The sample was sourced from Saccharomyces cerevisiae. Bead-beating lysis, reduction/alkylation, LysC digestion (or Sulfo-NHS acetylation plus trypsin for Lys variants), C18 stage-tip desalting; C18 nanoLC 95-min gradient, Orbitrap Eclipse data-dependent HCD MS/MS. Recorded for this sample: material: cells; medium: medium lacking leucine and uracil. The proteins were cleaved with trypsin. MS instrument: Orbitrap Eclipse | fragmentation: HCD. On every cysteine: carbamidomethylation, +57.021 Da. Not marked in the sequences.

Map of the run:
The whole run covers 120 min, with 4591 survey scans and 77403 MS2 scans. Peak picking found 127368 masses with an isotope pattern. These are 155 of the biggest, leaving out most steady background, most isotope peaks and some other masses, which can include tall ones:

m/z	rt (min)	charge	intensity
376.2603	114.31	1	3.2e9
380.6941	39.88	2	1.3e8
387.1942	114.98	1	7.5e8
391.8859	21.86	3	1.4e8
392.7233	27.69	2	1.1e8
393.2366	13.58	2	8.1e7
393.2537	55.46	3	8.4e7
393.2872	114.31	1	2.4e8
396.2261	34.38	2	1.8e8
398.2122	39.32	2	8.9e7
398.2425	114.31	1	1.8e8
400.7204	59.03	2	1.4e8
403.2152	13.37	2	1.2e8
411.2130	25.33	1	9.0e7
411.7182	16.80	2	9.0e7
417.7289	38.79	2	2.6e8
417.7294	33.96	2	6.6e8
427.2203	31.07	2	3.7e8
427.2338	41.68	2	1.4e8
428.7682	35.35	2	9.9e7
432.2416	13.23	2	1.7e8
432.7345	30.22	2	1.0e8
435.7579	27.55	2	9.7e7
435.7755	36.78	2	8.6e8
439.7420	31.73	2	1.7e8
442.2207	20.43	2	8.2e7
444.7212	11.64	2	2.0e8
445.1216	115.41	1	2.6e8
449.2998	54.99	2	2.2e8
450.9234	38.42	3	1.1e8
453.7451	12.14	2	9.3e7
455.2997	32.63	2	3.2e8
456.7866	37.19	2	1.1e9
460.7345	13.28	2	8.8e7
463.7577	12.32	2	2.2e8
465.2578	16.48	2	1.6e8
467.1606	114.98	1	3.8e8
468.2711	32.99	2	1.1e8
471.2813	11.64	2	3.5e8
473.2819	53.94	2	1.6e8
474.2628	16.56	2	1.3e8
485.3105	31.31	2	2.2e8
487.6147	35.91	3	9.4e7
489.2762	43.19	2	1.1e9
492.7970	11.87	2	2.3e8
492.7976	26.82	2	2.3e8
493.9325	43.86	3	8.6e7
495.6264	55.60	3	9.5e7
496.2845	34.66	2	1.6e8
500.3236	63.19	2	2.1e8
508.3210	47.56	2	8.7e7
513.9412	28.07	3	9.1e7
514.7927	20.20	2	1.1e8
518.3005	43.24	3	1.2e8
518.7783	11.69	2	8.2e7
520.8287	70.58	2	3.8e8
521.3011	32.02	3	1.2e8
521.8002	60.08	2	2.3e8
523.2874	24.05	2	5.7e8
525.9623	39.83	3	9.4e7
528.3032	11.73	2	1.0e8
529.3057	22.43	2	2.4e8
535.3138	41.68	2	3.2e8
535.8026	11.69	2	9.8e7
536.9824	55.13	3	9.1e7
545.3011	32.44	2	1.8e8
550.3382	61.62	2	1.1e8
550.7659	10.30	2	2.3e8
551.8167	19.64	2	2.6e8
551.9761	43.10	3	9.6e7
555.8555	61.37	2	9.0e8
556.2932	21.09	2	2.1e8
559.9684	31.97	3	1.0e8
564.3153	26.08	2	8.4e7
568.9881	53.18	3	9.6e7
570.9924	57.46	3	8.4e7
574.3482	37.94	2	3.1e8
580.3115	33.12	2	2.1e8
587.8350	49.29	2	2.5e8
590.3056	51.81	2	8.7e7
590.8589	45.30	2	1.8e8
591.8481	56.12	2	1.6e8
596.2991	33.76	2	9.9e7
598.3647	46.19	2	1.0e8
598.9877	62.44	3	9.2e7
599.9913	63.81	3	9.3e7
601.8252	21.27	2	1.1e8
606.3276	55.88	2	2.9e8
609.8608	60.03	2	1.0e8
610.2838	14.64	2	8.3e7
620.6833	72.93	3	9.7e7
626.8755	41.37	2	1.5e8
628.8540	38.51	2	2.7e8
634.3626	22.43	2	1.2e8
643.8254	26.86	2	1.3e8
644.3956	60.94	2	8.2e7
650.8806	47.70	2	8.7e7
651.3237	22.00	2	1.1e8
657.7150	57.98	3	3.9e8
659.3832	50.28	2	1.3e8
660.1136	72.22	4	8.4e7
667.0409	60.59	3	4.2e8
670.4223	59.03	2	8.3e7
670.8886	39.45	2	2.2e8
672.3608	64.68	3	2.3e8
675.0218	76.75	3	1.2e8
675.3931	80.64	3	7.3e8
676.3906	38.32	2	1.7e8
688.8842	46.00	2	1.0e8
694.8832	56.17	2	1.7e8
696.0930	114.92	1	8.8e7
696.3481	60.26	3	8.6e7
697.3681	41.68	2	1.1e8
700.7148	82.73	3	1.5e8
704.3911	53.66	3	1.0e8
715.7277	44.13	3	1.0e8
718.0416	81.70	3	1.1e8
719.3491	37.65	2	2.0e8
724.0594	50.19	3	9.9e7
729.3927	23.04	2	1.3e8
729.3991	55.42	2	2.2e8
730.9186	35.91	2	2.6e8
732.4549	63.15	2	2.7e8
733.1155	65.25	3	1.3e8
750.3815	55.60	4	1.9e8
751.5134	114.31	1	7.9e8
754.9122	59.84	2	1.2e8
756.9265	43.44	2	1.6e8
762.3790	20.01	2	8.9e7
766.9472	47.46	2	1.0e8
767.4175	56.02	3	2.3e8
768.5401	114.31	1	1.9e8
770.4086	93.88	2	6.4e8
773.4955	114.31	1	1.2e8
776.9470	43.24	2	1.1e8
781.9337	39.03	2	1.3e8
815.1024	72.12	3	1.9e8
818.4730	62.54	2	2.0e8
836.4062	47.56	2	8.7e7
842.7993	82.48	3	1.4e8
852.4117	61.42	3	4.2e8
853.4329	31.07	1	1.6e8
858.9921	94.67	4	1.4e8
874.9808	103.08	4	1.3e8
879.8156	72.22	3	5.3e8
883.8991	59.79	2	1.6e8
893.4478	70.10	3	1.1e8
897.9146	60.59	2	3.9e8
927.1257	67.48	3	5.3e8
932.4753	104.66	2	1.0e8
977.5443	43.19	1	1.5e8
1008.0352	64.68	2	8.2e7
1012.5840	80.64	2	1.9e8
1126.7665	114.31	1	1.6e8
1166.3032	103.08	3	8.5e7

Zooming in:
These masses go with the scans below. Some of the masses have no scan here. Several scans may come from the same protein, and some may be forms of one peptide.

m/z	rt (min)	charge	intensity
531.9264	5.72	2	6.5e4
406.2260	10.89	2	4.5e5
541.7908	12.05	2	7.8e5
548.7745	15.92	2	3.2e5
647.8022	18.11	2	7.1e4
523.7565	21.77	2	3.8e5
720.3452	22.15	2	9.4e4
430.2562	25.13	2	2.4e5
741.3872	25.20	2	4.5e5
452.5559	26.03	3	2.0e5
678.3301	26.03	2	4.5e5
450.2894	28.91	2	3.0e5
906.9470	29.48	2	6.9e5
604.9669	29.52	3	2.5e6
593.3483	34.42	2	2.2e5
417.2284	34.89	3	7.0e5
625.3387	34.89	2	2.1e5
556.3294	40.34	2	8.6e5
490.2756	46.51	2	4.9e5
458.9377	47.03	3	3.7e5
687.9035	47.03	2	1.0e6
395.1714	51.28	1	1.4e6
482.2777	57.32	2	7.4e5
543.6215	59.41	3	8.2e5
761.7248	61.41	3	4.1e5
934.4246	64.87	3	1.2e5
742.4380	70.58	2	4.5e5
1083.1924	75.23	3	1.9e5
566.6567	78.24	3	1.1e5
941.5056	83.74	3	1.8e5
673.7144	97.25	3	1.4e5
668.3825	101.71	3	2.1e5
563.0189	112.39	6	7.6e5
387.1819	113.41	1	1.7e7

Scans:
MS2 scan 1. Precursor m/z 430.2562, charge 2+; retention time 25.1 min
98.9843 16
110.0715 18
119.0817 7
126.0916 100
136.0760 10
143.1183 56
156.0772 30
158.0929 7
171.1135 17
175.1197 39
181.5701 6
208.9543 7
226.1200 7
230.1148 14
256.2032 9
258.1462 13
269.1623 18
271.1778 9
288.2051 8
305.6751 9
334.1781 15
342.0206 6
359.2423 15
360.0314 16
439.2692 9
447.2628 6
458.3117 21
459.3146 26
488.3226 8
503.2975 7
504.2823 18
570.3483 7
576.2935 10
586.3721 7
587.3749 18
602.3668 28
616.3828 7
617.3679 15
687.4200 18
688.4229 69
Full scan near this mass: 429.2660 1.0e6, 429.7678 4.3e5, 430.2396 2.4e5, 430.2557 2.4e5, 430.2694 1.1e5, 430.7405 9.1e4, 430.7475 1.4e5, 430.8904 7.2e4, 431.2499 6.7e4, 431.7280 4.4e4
Putative peptide: SK[+42.0106]NSILR
Chance of being right: 85%
Ion assignments:
y1 175.1197
y2 288.2051
y4 488.3226
y5 602.3668
b2 258.1462
b4++ 230.1148
y1-NH3 158.0929
y2-NH3 271.1778
Imm-K(ac)-NH3 126.0916
Imm-K(ac) 143.1183
Probable co-eluting peptide: AVTQVAIR [z=2] - b2 171.1135, y3 359.2423, y4 458.3117, y5 586.3721, y6 687.4200

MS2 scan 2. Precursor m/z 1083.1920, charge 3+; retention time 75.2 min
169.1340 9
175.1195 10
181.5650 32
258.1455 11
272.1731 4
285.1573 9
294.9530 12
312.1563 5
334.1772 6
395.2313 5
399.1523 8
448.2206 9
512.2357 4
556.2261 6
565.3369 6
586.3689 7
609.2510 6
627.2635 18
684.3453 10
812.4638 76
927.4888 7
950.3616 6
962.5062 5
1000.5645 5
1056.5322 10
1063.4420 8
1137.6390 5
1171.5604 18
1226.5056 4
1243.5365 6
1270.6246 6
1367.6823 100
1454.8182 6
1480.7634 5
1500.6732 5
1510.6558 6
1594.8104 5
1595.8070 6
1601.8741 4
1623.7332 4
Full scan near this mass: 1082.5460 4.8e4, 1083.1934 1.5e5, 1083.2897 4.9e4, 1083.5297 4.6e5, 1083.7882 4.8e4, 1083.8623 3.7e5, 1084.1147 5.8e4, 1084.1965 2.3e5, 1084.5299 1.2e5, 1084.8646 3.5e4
Putative peptide: SK[+42.0106]PGEDLDYCIYK[+42.0106]NIPVDEDPEK[+42.0106]QIR
Chance of being right: 40%
Ion assignments:
y1 175.1195
y4 586.3689
y6 812.4638
y7 927.4888
y8 1056.5322
y9 1171.5604
y10 1270.6246
y11 1367.6823
y11++ 684.3453
y12 1480.7634
y13 1594.8104
b2 258.1455
int(K[+42.0106]N) 285.1573
int(PVD) 312.1563
int(YK[+42.0106]) 334.1772
int(PGED) 399.1523
int(YK[+42.0106]N) 448.2206
int(DPEK[+42.0106]) 512.2357
int(PVDED) 556.2261
int(PGEDLD) 627.2635
y13 iso1 1595.8070

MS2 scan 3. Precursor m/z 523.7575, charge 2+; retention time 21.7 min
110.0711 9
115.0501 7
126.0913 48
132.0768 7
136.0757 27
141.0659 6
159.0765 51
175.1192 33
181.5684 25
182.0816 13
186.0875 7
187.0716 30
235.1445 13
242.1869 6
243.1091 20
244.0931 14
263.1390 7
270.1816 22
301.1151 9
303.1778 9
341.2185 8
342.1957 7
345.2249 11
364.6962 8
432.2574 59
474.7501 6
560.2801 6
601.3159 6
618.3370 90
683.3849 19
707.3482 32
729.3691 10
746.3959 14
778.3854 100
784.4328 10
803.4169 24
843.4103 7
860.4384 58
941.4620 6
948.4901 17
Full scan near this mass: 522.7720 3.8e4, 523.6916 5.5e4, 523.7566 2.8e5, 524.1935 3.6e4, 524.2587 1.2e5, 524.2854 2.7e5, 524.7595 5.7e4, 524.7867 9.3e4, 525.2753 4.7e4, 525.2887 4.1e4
Putative peptide: DAGGQWSK[+42.0106]R
Chance of being right: 99%
Ion assignments:
y1 175.1192
y2 345.2249
y3 432.2574
y4 618.3370
y5 746.3959
y6 803.4169
y7 860.4384
b2 187.0716
b3 244.0931
b4 301.1151
y4-NH3 601.3159
y5-NH3 729.3691
y5-H2O++ 364.6962
y7-NH3 843.4103
a2 159.0765
int(GG) 115.0501
int(GQ) 186.0875
int(GGQ) 243.1091
Imm-K(ac)-NH3 126.0913

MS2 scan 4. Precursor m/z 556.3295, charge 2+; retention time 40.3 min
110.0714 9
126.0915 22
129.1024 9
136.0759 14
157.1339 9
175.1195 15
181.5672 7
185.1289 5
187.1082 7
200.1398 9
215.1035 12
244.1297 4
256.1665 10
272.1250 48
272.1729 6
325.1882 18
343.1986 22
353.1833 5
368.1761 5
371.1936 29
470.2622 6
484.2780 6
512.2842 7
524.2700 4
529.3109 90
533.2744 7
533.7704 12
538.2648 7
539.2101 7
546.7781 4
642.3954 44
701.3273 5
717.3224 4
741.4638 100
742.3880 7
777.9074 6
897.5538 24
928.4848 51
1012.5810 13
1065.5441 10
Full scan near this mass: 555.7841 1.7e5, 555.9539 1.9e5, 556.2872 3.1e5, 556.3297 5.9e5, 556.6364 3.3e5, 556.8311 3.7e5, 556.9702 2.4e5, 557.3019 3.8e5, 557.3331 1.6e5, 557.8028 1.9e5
Putative peptide: VDGVVIPK[+42.0106]SR
Chance of being right: 99%
Ion assignments:
y1 175.1195
y4 529.3109
y5 642.3954
y6 741.4638
y8 897.5538
y9 1012.5810
b2 215.1035
b3 272.1250
b4 371.1936
b5 470.2622
y4-NH3 512.2842
b4-H2O 353.1833
a2 187.1082
a3 244.1297
a4 343.1986
int(GVV) 256.1665
Imm-K(ac)-NH3 126.0915

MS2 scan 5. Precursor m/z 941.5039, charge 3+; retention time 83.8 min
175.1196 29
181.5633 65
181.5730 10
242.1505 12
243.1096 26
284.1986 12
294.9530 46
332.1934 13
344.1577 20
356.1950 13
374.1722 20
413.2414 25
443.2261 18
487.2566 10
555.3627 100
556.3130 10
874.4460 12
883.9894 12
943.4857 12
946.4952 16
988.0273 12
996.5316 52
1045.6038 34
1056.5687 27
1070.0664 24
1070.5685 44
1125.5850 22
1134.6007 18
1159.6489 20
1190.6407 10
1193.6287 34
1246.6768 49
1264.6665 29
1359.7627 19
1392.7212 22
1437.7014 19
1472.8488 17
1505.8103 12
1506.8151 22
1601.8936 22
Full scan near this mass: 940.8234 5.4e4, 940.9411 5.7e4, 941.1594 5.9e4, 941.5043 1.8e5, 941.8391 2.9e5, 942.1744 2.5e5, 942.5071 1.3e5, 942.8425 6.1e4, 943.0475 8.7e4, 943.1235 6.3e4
Putative peptide: VTNQLQFPEFLLQAHSEK[+42.0106]DPLK[+42.0106]R
Chance of being right: 75%
Ion assignments:
y1 175.1196
y4 555.3627
y8 1056.5687
y9 1193.6287
y10 1264.6665
y11 1392.7212
y12 1505.8103
y16++ 996.5316
y17++ 1070.0664
y19++ 1190.6407
b4 443.2261
b5 556.3130
y16-NH3++ 988.0273
int(QL) 242.1505
int(NQ) 243.1096
int(LK[+42.0106]) 284.1986
int(TNQ) 344.1577
int(NQL) 356.1950
int(FPE) 374.1722
int(PEFL) 487.2566
y17++ iso1 1070.5685

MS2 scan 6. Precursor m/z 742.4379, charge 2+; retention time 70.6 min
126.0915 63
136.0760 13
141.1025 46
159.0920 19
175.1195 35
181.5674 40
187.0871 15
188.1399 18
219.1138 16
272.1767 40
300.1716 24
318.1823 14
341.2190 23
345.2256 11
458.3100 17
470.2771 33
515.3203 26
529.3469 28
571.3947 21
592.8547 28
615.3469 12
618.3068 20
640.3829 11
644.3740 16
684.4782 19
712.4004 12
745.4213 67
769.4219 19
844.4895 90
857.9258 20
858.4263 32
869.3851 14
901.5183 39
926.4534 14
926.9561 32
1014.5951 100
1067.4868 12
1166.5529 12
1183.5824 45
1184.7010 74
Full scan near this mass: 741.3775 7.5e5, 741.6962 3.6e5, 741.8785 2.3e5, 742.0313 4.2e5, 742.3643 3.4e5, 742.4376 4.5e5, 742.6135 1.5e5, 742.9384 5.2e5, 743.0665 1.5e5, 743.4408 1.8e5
Putative peptide: LWK[+42.0106]K[+42.0106]VTDALAVR
Chance of being right: 90%
Ion assignments:
y1 175.1195
y3 345.2256
y4 458.3100
y5 529.3469
y6 644.3740
y7 745.4213
y8 844.4895
y9 1014.5951
y10 1184.7010
y10++ 592.8547
b2 300.1716
b3 470.2771
b4 640.3829
a2 272.1767
int(K[+42.0106]K[+42.0106]) 341.2190
Imm-K(ac)-NH3 126.0915
Imm-W 159.0920

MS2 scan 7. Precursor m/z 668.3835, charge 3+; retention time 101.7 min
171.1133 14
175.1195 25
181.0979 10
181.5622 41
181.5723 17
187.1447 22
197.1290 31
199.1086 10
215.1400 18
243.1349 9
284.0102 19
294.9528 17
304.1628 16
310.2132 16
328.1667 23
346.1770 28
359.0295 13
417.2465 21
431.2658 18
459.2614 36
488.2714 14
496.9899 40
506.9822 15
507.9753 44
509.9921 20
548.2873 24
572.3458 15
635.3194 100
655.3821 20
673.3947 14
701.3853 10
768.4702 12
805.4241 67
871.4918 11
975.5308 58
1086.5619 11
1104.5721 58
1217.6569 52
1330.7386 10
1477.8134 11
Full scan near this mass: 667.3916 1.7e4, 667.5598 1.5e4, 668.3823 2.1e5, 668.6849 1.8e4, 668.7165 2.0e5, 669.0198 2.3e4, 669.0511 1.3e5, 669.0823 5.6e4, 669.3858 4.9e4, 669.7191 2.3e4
Putative peptide: ITLPTFILEK[+42.0106]K[+42.0106]SMLER
Chance of being right: 90%
Ion assignments:
y1 175.1195
y2 304.1628
y3 417.2465
y4 548.2873
y5 635.3194
y6 805.4241
y7 975.5308
y7++ 488.2714
y8 1104.5721
y9 1217.6569
y10 1330.7386
y11 1477.8134
b2 215.1400
b6 673.3947
y8-H2O 1086.5619
b2-H2O 197.1290
b3-H2O 310.2132
b6-H2O 655.3821
b7-H2O 768.4702
a2 187.1447
int(PT-CO) 171.1133
int(PT-H2O) 181.0979
int(PT) 199.1086
int(LE) 243.1349
int(PTF-H2O) 328.1667
int(PTF) 346.1770
int(LPTF) 459.2614
int(PTFIL) 572.3458
int(PTFILE) 701.3853

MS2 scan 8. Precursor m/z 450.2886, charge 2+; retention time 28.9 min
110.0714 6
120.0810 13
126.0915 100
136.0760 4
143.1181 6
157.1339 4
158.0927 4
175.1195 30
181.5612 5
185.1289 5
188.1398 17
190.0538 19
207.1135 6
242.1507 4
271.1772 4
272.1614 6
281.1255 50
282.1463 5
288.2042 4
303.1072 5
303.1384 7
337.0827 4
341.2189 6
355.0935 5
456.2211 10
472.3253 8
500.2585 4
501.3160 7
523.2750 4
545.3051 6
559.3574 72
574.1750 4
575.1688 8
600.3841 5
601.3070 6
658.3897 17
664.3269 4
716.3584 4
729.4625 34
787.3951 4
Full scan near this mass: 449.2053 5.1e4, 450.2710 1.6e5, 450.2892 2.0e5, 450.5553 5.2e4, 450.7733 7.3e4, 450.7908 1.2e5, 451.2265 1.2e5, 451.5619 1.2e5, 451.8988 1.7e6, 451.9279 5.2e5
Putative peptide: K[+42.0106]K[+42.0106]SALIR
Chance of being right: 90%
Ion assignments:
y1 175.1195
y2 288.2042
y4 472.3253
y5 559.3574
y6 729.4625
b2 341.2189
y1-NH3 158.0927
y2-NH3 271.1772
a1 143.1181
int(SAL) 272.1614
Imm-K(ac)-NH3 126.0915

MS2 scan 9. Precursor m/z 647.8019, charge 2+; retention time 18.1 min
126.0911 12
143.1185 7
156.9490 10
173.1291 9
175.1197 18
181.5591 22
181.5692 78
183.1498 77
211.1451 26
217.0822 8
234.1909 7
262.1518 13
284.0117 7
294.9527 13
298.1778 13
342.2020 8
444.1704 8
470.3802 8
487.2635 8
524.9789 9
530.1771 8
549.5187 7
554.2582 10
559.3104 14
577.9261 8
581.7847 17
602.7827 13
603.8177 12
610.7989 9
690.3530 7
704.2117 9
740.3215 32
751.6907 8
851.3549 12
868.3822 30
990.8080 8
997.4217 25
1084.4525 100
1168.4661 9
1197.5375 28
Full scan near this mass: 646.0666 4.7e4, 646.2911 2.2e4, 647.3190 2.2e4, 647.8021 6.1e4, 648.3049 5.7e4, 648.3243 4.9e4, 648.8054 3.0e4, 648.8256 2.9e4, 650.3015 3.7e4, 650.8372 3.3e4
Putative peptide: PLSEQGEYESR
Chance of being right: 99%
Ion assignments:
y1 175.1197
y2 262.1518
y4 554.2582
y6 740.3215
y7 868.3822
y8 997.4217
y9 1084.4525
y10 1197.5375
b2 211.1451
b3 298.1778
y7-NH3 851.3549
a2 183.1498
int(SE) 217.0822
int(EQGE) 444.1704

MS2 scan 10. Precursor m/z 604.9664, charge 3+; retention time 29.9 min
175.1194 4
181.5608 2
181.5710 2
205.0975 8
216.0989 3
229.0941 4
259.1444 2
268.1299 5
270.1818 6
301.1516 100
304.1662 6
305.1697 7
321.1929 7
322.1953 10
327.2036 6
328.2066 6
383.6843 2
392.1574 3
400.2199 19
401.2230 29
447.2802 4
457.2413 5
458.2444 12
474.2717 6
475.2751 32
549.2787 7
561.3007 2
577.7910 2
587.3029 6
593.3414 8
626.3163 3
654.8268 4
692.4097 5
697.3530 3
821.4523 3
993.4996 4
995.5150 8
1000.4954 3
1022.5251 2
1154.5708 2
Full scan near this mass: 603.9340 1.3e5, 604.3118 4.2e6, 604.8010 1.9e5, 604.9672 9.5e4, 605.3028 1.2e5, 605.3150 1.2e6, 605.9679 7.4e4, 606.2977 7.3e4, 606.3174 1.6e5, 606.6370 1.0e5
Putative peptide: NNYIGPGPPK[+42.0106]NSGYHR
Chance of being right: 99%
Ion assignments:
y1 175.1194
y8 1000.4954
y9++ 549.2787
y10 1154.5708
y10++ 577.7910
y11++ 626.3163
y12++ 654.8268
b2 229.0941
b3 392.1574

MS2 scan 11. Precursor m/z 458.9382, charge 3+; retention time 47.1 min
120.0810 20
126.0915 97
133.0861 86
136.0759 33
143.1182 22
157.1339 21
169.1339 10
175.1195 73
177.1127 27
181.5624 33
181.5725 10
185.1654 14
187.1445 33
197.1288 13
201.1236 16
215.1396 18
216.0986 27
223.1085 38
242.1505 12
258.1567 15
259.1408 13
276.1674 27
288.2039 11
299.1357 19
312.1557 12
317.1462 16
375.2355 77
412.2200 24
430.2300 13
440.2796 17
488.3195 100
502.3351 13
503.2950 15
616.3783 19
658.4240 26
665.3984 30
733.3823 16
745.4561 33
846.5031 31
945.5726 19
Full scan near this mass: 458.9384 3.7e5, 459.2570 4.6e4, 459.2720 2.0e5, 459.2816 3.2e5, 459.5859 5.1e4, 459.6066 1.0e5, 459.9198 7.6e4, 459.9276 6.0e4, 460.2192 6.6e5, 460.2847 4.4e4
Putative peptide: SQTIVTSK[+42.0106]LVTR
Chance of being right: 99%
Ion assignments:
y1 175.1195
y2 276.1674
y3 375.2355
y4 488.3195
y5 658.4240
y6 745.4561
y7 846.5031
y8 945.5726
b2 216.0986
b3 317.1462
b4 430.2300
y2-H2O 258.1567
y2-NH3 259.1408
b3-H2O 299.1357
b4-H2O 412.2200
int(TI-CO) 187.1445
int(TI-H2O) 197.1288
int(VT) 201.1236
int(TI) 215.1396
Imm-K(ac)-NH3 126.0915
Imm-K(ac) 143.1182

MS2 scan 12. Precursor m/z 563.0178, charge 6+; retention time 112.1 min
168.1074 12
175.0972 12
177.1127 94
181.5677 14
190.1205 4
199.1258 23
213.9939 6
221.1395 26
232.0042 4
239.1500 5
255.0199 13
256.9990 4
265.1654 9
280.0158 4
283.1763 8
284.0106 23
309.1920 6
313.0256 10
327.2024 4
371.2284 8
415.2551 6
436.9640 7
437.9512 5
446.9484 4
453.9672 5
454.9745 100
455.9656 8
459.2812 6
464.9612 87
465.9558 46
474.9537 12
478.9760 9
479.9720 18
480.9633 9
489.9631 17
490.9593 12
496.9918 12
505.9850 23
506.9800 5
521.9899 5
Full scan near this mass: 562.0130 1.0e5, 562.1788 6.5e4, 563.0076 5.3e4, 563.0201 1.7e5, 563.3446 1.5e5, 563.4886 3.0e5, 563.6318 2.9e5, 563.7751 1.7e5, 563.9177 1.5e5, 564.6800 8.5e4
Putative peptide: unidentified

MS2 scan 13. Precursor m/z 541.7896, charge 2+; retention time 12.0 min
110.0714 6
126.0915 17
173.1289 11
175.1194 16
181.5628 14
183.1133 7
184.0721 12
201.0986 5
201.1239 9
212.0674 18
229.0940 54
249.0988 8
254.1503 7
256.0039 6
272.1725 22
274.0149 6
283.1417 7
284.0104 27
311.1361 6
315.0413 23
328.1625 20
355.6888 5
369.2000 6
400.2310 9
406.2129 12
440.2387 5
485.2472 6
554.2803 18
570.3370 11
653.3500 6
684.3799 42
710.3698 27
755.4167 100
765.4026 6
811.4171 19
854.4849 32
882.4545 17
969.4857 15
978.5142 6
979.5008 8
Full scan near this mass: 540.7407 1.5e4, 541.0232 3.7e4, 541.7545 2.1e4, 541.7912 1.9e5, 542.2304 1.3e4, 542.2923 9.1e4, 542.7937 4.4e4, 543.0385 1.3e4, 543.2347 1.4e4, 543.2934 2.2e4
Putative peptide: NNVANK[+42.0106]QPR
Chance of being right: 99%
Ion assignments:
y1 175.1194
y2 272.1725
y3 400.2310
y4 570.3370
y5 684.3799
y6 755.4167
y7 854.4849
b2 229.0940
b3 328.1625
b2-NH3 212.0674
b3-NH3 311.1361
a2 201.0986
Imm-K(ac)-NH3 126.0915
Probable co-eluting peptide: LSATGVNAHGR [z=2] - b2 201.1239, y3 369.2000, y4 440.2387, y5 554.2803, y6 653.3500, y7 710.3698, y8 811.4171, y9 882.4545, y10 969.4857

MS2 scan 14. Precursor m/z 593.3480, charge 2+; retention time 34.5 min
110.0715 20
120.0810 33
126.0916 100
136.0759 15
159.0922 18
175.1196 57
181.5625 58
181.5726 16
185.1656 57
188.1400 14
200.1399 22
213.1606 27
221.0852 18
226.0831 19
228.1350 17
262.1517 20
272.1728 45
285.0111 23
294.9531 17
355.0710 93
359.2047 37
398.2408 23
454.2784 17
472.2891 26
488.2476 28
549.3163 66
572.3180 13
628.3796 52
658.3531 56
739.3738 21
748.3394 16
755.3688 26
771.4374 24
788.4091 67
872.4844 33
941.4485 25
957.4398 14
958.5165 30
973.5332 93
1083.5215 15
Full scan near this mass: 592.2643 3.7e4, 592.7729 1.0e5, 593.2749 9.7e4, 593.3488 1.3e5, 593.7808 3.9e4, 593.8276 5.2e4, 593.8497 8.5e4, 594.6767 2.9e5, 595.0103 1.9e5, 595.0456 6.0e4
Putative peptide: VLTTIK[+42.0106]SEPR
Chance of being right: 99%
Ion assignments:
y1 175.1196
y2 272.1728
y4 488.2476
y5 658.3531
y6 771.4374
y7 872.4844
y8 973.5332
b2 213.1606
a2 185.1656
Imm-K(ac)-NH3 126.0916

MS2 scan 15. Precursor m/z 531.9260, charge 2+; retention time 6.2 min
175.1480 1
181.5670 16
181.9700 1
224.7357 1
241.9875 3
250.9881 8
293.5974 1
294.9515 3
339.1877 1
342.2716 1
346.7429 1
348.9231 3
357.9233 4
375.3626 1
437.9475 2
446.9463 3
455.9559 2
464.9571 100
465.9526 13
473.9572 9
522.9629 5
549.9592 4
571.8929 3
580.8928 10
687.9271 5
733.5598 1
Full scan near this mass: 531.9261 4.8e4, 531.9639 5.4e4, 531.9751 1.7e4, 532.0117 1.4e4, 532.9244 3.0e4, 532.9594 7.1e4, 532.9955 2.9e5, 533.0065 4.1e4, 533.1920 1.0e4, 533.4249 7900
Putative peptide: unassigned

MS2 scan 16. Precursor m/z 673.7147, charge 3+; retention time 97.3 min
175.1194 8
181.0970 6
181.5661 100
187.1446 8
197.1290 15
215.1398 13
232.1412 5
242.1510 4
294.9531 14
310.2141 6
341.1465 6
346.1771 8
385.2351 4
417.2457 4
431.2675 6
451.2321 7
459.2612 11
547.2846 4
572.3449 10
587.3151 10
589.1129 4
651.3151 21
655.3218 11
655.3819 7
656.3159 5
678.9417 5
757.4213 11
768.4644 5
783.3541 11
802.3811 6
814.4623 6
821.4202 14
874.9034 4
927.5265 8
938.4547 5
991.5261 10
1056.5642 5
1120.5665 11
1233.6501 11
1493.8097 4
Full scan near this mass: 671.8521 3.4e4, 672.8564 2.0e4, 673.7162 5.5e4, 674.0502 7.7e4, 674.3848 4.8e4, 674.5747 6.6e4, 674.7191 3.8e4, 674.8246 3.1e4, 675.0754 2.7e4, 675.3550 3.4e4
Compared with scan 7, the neutral mass is about 15.99 Da heavier. Shared peaks include that scan's b2, y1 and y3. Moved by the same mass: that scan's y5 to 651.3151, y6 to 821.4202, y7 to 991.5261, y8 to 1120.5665, y9 to 1233.6501.
Putative peptide: ITLPTFILEK[+42.0106]K[+42.0106]SM[+15.9949]LER
Chance of being right: 90%
Ion assignments:
y1 175.1194
y3 417.2457
y5 651.3151
y6 821.4202
y7 991.5261
y8 1120.5665
y9 1233.6501
y11 1493.8097
b2 215.1398
y5-CH4SO 587.3151
y6-CH4SO 757.4213
y7-CH4SO 927.5265
y8-CH4SO 1056.5642
b2-H2O 197.1290
b3-H2O 310.2141
b6-H2O 655.3819
b7-H2O 768.4644
a2 187.1446
int(PTF) 346.1771
int(LPTF) 459.2612
int(PTFIL) 572.3449

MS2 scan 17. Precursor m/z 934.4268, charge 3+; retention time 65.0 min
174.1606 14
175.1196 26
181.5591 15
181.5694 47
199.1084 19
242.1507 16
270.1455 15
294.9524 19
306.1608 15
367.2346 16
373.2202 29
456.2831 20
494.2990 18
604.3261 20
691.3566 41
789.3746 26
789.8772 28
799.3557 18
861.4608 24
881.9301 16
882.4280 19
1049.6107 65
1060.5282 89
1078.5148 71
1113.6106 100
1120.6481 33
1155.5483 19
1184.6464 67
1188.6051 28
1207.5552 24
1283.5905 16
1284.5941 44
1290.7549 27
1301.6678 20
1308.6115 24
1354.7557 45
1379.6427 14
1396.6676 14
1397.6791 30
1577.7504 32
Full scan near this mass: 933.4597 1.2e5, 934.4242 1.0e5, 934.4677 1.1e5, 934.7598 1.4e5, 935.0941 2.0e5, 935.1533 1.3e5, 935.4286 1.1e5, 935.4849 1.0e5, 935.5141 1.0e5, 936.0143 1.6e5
Putative peptide: GEQDYFNEAGIPTATEGCK[+42.0106]SNALMR
Chance of being right: 90%
Ion assignments:
y1 175.1196
y2 306.1608
y5 604.3261
y6 691.3566
y7 861.4608
y9 1078.5148
y10 1207.5552
y11 1308.6115
y12 1379.6427
y14 1577.7504
y14++ 789.3746
int(AGI) 242.1507
int(PTA) 270.1455
y14++ iso1 789.8772

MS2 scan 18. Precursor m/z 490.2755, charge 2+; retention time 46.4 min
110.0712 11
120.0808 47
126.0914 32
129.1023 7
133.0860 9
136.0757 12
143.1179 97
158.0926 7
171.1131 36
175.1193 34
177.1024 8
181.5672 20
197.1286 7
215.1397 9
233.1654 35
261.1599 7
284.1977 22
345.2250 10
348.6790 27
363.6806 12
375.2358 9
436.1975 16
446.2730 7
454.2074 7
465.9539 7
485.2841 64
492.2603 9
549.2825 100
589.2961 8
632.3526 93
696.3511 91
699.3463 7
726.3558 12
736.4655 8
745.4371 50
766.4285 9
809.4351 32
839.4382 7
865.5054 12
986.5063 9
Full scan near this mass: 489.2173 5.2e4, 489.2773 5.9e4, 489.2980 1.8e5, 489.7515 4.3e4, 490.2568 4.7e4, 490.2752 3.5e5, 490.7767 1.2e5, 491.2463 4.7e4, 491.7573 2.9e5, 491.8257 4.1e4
Putative peptide: GILFGK[+42.0106]M[+15.9949]R
Chance of being right: 99%
Ion assignments:
y1 175.1193
y3 492.2603
y4 549.2825
y5 696.3511
y5++ 348.6790
y6 809.4351
b2 171.1131
b3 284.1977
y1-NH3 158.0926
y4-CH4SO 485.2841
y5-CH4SO 632.3526
y6-CH4SO 745.4371
a2 143.1179
int(LF-CO) 233.1654
int(LF) 261.1599
Imm-F 120.0808
Imm-K(ac)-NH3 126.0914

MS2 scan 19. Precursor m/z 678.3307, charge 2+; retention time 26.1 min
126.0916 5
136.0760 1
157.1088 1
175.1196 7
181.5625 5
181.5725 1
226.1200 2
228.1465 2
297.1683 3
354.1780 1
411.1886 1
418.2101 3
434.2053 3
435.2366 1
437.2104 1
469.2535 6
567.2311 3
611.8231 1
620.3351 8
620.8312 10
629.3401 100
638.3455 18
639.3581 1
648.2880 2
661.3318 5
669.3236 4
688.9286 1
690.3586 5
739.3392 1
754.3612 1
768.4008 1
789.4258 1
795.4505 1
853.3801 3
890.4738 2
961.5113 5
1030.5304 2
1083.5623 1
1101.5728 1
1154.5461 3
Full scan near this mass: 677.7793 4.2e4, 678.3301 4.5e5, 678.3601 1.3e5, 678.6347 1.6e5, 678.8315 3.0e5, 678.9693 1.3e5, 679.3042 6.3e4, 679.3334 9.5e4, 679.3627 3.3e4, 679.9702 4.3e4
Putative peptide: RAS[+79.9663]ATVPSAPYR
Chance of being right: 99%
Ion assignments:
y1 175.1196
y3 435.2366
y6 690.3586
y7 789.4258
y8 890.4738
y9 961.5113
b2 228.1465
b5 567.2311
y1-H2O 157.1088
y3-NH3 418.2101
y10-H3PO4 1030.5304
y11-H3PO4 1101.5728
b3-H3PO4 297.1683
b5-H3PO4 469.2535
b6-H2O 648.2880
b11-H3PO4 1083.5623
precursor-H3PO4++ 629.3401
precursor-H2O++ 669.3236
Imm-Y 136.0760

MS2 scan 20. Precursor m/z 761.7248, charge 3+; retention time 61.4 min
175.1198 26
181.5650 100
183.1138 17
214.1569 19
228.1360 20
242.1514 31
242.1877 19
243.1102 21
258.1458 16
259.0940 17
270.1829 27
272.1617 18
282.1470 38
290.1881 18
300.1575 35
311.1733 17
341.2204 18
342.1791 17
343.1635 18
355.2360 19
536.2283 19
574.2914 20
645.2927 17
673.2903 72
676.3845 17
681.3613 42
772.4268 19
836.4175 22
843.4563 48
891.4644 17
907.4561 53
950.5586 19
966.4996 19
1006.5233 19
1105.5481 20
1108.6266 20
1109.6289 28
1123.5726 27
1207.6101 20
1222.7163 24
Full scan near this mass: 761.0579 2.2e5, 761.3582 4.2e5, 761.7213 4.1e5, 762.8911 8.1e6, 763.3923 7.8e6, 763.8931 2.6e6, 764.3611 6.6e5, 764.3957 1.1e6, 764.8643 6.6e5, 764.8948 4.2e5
Putative peptide: no confident match

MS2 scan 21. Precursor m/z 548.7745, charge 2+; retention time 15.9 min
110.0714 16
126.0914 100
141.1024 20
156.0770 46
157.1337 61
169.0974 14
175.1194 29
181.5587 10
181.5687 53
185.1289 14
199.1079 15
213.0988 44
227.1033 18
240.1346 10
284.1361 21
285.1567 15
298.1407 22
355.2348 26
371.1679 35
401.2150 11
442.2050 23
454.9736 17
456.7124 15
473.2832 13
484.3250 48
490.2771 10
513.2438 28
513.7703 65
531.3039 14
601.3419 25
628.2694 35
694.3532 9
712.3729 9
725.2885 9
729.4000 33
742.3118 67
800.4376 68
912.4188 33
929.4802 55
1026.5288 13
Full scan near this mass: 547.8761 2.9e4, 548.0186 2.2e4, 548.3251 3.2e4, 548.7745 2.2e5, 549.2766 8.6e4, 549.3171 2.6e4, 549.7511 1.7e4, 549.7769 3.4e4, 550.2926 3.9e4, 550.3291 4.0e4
Putative peptide: ALK[+42.0106]NDAASAGH
Chance of being right: 99%
Ion assignments:
y1 156.0770
y2 213.0988
y3 284.1361
y4 371.1679
y5 442.2050
y6 513.2438
y7 628.2694
y8 742.3118
y9 912.4188
y9++ 456.7124
b2 185.1289
b3 355.2348
y8-NH3 725.2885
a2 157.1337
int(K[+42.0106]N) 285.1567
Imm-H 110.0714
Imm-K(ac)-NH3 126.0914

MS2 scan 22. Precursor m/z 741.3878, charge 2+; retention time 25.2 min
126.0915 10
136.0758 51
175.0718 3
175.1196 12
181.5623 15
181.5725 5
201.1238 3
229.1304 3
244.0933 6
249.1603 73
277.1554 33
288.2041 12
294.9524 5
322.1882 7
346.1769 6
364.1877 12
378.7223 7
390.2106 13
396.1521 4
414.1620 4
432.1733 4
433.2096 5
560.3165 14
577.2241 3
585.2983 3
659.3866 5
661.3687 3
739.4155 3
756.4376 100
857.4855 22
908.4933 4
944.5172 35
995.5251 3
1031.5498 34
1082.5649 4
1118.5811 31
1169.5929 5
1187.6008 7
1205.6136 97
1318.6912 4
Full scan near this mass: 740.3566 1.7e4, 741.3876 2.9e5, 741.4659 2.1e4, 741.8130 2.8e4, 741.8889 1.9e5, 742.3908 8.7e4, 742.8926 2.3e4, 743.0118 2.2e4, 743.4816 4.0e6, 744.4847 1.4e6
Putative peptide: YLSSSSTPVK[+42.0106]SQR
Chance of being right: 99%
Ion assignments:
y1 175.1196
y3 390.2106
y4 560.3165
y5 659.3866
y6 756.4376
y6++ 378.7223
y7 857.4855
y8 944.5172
y9 1031.5498
y10 1118.5811
y11 1205.6136
y12 1318.6912
b2 277.1554
b3 364.1877
y6-NH3 739.4155
y11-H2O 1187.6008
b3-H2O 346.1769
b4-H2O 433.2096
a2 249.1603
int(SS) 175.0718
int(LS) 201.1238
Imm-K(ac)-NH3 126.0915
Imm-Y 136.0758

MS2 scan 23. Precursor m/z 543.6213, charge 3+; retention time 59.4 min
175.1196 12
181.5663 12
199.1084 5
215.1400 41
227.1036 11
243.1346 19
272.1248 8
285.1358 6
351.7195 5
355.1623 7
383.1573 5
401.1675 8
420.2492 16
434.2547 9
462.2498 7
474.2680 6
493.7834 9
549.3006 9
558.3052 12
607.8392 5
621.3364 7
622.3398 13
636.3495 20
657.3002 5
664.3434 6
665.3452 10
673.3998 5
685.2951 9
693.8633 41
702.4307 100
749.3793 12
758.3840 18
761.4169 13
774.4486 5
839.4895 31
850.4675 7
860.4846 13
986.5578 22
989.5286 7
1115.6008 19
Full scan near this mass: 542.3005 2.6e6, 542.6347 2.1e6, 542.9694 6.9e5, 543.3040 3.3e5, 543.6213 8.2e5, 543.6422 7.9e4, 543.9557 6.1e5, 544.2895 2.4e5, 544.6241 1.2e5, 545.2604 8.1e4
Putative peptide: IEDGVEFHPK[+42.0106]LFR
Chance of being right: 99%
Ion assignments:
y1 175.1196
y5 702.4307
y5++ 351.7195
y6 839.4895
y6++ 420.2492
y7 986.5578
y7++ 493.7834
y8 1115.6008
y8++ 558.3052
y9++ 607.8392
y10++ 636.3495
y11++ 693.8633
y12++ 758.3840
b2 243.1346
y8-H2O++ 549.3006
y12-H2O++ 749.3793
a2 215.1400
int(DGV) 272.1248
int(FH) 285.1358
int(EDGV) 401.1675

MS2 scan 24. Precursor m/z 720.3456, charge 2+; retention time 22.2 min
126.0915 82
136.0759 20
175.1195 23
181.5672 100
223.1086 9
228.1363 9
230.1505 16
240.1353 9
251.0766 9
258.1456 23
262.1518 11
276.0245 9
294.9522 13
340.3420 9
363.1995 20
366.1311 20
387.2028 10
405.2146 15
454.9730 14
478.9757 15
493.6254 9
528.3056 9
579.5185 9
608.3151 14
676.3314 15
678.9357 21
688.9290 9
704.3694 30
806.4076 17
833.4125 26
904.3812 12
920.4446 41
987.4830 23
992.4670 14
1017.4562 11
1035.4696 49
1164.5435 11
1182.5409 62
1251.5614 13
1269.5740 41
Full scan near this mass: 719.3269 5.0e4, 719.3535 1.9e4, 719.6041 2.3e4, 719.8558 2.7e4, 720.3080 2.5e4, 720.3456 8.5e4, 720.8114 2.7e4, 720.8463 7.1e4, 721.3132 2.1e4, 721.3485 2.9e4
Putative peptide: K[+42.0106]SFDSEGNK[+42.0106]TSR
Chance of being right: 90%
Ion assignments:
y1 175.1195
y2 262.1518
y3 363.1995
y6 704.3694
y7 833.4125
y8 920.4446
y9 1035.4696
y10 1182.5409
y11 1269.5740
b2 258.1456
b3 405.2146
y9-H2O 1017.4562
y11-H2O 1251.5614
b2-H2O 240.1353
b3-H2O 387.2028
a2 230.1505
Imm-K(ac)-NH3 126.0915

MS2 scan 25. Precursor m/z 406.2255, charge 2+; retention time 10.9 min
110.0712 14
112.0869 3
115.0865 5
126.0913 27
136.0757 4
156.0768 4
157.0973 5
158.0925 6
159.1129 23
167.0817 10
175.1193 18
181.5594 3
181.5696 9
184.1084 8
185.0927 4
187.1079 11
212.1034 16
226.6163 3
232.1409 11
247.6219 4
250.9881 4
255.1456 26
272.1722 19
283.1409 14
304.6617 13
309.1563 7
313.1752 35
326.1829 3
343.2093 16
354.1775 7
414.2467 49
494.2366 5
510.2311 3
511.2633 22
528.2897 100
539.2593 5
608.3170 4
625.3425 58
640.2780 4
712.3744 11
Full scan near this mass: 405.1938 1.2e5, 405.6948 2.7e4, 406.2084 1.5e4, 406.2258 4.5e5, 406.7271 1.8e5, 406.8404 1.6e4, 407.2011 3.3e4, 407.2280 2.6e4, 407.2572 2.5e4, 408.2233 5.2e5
Putative peptide: VSPNAAPR
Chance of being right: 99%
Ion assignments:
y1 175.1193
y2 272.1722
y3 343.2093
y4 414.2467
y5 528.2897
y6 625.3425
y6++ 313.1752
y7 712.3744
b2 187.1079
y1-NH3 158.0925
y2-NH3 255.1456
y3-NH3 326.1829
y5-NH3 511.2633
y6-NH3 608.3170
y6-NH3++ 304.6617
a2 159.1129
int(SP-CO) 157.0973
int(SP-H2O) 167.0817
int(PN-CO) 184.1084
int(SP) 185.0927
int(PN) 212.1034
int(PNA) 283.1409
int(PNAA) 354.1775
Imm-R-NH3 112.0869

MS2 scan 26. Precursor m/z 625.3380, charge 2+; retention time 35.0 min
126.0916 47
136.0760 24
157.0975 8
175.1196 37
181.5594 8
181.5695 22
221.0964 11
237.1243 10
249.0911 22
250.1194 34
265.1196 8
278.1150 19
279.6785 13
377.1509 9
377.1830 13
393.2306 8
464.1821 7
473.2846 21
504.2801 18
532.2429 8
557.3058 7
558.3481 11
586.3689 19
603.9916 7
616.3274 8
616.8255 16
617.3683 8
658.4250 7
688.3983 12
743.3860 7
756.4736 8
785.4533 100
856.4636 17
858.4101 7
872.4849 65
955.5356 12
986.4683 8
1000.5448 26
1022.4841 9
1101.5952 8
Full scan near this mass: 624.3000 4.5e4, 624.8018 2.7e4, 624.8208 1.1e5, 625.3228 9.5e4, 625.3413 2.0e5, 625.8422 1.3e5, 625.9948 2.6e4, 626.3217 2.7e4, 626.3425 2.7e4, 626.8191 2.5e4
Putative peptide: NYVSIDINRR
Chance of being right: 90%
Ion assignments:
y1 175.1196
y4 558.3481
b2 278.1150
b3 377.1830
y7-NH3 856.4636
y8-NH3 955.5356
a2 250.1194
precursor-H2O++ 616.3274
precursor-NH3++ 616.8255
Imm-Y 136.0760
Probable co-eluting peptide: M[+15.9949]TQSPALSLER [z=2] - b2 249.0911, b3 377.1509, b4 464.1821, y4 504.2801, y6 688.3983, y7 785.4533, y8 872.4849, y9 1000.5448, y10 1101.5952

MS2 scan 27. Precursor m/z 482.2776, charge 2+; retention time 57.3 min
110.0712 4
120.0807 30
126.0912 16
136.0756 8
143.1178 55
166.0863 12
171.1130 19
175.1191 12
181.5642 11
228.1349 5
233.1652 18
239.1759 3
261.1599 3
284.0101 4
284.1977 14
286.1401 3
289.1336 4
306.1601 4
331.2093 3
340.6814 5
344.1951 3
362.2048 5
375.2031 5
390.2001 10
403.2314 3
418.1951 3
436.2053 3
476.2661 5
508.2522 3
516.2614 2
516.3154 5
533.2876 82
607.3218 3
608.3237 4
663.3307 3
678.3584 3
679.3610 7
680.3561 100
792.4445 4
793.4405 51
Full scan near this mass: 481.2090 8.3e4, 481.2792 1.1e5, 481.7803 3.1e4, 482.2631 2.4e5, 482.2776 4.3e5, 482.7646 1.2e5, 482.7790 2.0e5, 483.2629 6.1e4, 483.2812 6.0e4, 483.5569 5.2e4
Against scan 18, the neutral mass is about 16.00 Da lighter. Recurring here: scan 18's b2, b3 and y1. Shifted by that mass, divided by the ion's charge: scan 18's y3 to 476.2661, y4 to 533.2876, y5 to 680.3561, y5++ to 340.6814, y6 to 793.4405.
Putative peptide: GILFGK[+42.0106]MR
Chance of being right: 99%
Ion assignments:
y1 175.1191
y2 306.1601
y3 476.2661
y4 533.2876
y5 680.3561
y5++ 340.6814
y6 793.4405
b2 171.1130
b3 284.1977
y2-NH3 289.1336
y4-NH3 516.2614
y5-NH3 663.3307
a2 143.1178
int(GK[+42.0106]) 228.1349
int(LF-CO) 233.1652
int(LF) 261.1599
int(FGK[+42.0106]) 375.2031
Imm-F 120.0807
Imm-K(ac)-NH3 126.0912

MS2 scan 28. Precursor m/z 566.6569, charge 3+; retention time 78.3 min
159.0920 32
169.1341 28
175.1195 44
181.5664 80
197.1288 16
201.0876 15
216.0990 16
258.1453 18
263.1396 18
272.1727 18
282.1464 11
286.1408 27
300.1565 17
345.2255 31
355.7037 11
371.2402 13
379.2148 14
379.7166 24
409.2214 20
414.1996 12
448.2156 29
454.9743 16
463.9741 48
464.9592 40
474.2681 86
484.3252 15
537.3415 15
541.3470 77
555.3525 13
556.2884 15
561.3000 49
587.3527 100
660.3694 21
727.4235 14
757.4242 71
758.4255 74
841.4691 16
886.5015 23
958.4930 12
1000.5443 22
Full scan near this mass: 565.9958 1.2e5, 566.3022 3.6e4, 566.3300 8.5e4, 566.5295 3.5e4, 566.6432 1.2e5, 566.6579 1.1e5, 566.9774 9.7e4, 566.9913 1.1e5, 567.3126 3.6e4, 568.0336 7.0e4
Putative peptide: ILNK[+42.0106]AFGAGGWGLVPR
Chance of being right: 80%
Alternative assignments: [+42.0106]-ILNKAFGAGGWGLVPR - 10%
Ion assignments for the first candidate:
y1 175.1195
y2 272.1727
y3 371.2402
y4 484.3252
y5 541.3470
y6 727.4235
y8 841.4691
y6-NH3++ 355.7037
Imm-W 159.0920

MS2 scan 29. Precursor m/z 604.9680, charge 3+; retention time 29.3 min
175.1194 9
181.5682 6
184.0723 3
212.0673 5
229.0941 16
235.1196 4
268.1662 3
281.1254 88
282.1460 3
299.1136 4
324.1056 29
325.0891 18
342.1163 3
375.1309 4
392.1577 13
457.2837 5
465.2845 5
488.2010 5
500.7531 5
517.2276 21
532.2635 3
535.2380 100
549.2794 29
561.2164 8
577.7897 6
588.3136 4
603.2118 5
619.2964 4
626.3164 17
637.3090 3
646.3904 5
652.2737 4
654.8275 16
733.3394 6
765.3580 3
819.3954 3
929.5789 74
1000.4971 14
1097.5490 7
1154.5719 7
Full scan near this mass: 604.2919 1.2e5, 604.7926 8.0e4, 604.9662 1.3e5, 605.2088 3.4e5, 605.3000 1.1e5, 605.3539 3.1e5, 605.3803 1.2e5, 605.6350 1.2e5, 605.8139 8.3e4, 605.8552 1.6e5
The same precursor as scan 10. The peaks in common include scan 10's b3, y1, y8, y9++, y10, y10++, y11++ and y12++.
Putative peptide: NNYIGPGPPK[+42.0106]NSGYHR
Chance of being right: 99%
Ion assignments:
y1 175.1194
y4 532.2635
y5 619.2964
y6 733.3394
y8 1000.4971
y8++ 500.7531
y9 1097.5490
y9++ 549.2794
y10 1154.5719
y10++ 577.7897
y11++ 626.3164
y12++ 654.8275
b2 229.0941
b3 392.1577
b2-NH3 212.0673
b3-NH3 375.1309
int(IGP) 268.1662

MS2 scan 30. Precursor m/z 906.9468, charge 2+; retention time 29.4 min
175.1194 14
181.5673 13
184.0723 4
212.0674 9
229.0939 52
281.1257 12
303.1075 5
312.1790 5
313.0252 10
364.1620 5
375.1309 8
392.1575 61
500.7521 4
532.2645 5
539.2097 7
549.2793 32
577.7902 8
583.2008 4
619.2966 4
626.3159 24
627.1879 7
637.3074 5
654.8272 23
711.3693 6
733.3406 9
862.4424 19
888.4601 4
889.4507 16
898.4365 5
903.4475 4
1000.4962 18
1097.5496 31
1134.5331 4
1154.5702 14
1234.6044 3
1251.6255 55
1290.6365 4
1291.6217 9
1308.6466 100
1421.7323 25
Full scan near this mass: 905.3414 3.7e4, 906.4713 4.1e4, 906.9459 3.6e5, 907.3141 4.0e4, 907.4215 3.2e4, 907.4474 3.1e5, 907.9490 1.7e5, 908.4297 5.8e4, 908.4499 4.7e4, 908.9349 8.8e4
The same neutral mass as scan 10, at another charge. Recurring here: scan 10's b3, y1, y8, y9++, y10, y10++, y11++ and y12++.
Putative peptide: NNYIGPGPPK[+42.0106]NSGYHR
Chance of being right: 99%
Ion assignments:
y1 175.1194
y2 312.1790
y4 532.2645
y5 619.2966
y6 733.3406
y7 903.4475
y8 1000.4962
y8++ 500.7521
y9 1097.5496
y9++ 549.2793
y10 1154.5702
y10++ 577.7902
y11 1251.6255
y11++ 626.3159
y12 1308.6466
y12++ 654.8272
y13 1421.7323
y13++ 711.3693
b2 229.0939
b3 392.1575
y11-NH3 1234.6044
y12-H2O 1290.6365
y12-NH3 1291.6217
b2-NH3 212.0674
b3-NH3 375.1309
a3 364.1620
precursor-NH3++ 898.4365

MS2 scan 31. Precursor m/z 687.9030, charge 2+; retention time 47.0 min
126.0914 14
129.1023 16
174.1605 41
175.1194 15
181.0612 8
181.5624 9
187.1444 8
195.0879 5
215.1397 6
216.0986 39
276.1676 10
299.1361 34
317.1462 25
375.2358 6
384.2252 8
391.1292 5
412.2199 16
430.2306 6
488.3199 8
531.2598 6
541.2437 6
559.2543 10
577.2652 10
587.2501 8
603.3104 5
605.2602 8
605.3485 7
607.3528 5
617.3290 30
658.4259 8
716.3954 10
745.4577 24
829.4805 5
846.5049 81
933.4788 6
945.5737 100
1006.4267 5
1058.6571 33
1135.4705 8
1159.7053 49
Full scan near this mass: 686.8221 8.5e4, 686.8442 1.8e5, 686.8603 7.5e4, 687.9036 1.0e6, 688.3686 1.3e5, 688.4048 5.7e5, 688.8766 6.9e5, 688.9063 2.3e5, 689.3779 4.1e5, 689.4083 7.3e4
Same neutral mass as scan 11, at another charge and at about the same time. The peaks in common include that scan's y1, y2, y3, y4, y5, y6, y7 and y8.
Putative peptide: SQTIVTSK[+42.0106]LVTR
Chance of being right: 99%
Ion assignments:
y1 175.1194
y2 276.1676
y3 375.2358
y4 488.3199
y5 658.4259
y6 745.4577
y7 846.5049
y8 945.5737
y9 1058.6571
y10 1159.7053
b2 216.0986
b3 317.1462
b4 430.2306
y7-NH3 829.4805
b3-H2O 299.1361
b4-H2O 412.2199
int(TI-CO) 187.1444
int(TI) 215.1397
Imm-K(ac)-NH3 126.0914

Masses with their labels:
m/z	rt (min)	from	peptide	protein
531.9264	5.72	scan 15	unassigned	-
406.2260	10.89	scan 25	VSPNAAPR	NUP60
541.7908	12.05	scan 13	NNVANK[+42.0106]QPR	NUP60
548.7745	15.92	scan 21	ALK[+42.0106]NDAASAGH	YNL247W
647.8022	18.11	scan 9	PLSEQGEYESR	OSH6
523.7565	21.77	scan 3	DAGGQWSK[+42.0106]R	BEM1
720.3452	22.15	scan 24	K[+42.0106]SFDSEGNK[+42.0106]TSR	XRS2
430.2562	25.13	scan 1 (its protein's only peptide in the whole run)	SK[+42.0106]NSILR	SWI4 (rests on one peptide)
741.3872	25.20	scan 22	YLSSSSTPVK[+42.0106]SQR	BEM1
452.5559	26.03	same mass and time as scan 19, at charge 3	RAS[+79.9663]ATVPSAPYR	NUP60
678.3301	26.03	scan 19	RAS[+79.9663]ATVPSAPYR	NUP60
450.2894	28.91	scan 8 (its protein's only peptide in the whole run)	K[+42.0106]K[+42.0106]SALIR	UBP13 (rests on one peptide)
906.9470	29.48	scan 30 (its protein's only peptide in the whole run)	NNYIGPGPPK[+42.0106]NSGYHR	YLR179C (rests on one peptide)
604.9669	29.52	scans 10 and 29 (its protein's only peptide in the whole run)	NNYIGPGPPK[+42.0106]NSGYHR	YLR179C (rests on one peptide)
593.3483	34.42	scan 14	VLTTIK[+42.0106]SEPR	XRS2
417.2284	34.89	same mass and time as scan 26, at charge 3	NYVSIDINRR	YNL247W
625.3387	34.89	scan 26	NYVSIDINRR	YNL247W
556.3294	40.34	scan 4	VDGVVIPK[+42.0106]SR	OSH6
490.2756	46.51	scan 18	GILFGK[+42.0106]M[+15.9949]R	OSH6 (or a close relative)
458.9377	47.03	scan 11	SQTIVTSK[+42.0106]LVTR	MGM101
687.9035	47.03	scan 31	SQTIVTSK[+42.0106]LVTR	MGM101
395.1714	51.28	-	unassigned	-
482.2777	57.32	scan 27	GILFGK[+42.0106]MR	OSH6 (or a close relative)
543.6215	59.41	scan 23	IEDGVEFHPK[+42.0106]LFR	OSH6
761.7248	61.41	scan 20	unassigned	-
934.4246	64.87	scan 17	GEQDYFNEAGIPTATEGCK[+42.0106]SNALMR	MGM101
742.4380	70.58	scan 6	LWK[+42.0106]K[+42.0106]VTDALAVR	OSH6 (or a close relative)
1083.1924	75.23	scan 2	SK[+42.0106]PGEDLDYCIYK[+42.0106]NIPVDEDPEK[+42.0106]QIR (only a guess)	OSH6, if the peptide is right
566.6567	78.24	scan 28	ILNK[+42.0106]AFGAGGWGLVPR (site uncertain)	MGM101
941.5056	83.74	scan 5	VTNQLQFPEFLLQAHSEK[+42.0106]DPLK[+42.0106]R (uncertain)	OSH6, if the peptide is right
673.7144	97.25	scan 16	ITLPTFILEK[+42.0106]K[+42.0106]SM[+15.9949]LER	OSH6 (or a close relative)
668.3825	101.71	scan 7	ITLPTFILEK[+42.0106]K[+42.0106]SMLER	OSH6 (or a close relative)
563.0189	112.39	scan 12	unassigned	-
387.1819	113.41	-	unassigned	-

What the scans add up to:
- Scans 3 and 22: 2 peptides of Bud emergence protein 1 (BEM1, P29366). These scans cover residues 45-57 and 341-349 of its 551 residues.
- Scans 4, 6, 7, 9, 16, 18, 23 and 27: 6 peptides of Oxysterol-binding protein homolog 6 (OSH6, Q02201). These scans cover residues 67-82, 175-184, 226-233, 319-329, 331-342 and 366-378 of its 448 residues. 3 of the peptides could also come from a close relative. Scans 2 and 5 may belong here too.
- Scans 11, 17, 28 and 31: 3 peptides of Mitochondrial genome maintenance protein MGM101 (MGM101, P32787). These scans cover residues 148-175 and 191-215 of its 269 residues.
- Scans 13, 19 and 25: 3 peptides of Nucleoporin NUP60 (NUP60, P39705). These scans cover residues 8-19, 52-60 and 311-318 of its 539 residues.
- Scans 14 and 24: 2 peptides of DNA repair protein XRS2 (XRS2, P33301). These scans cover residues 235-244 and 609-620 of its 854 residues.
- Scans 21 and 26: 2 peptides of Cysteine--tRNA ligase (YNL247W, P53852). These scans cover residues 78-87 and 489-499 of its 767 residues.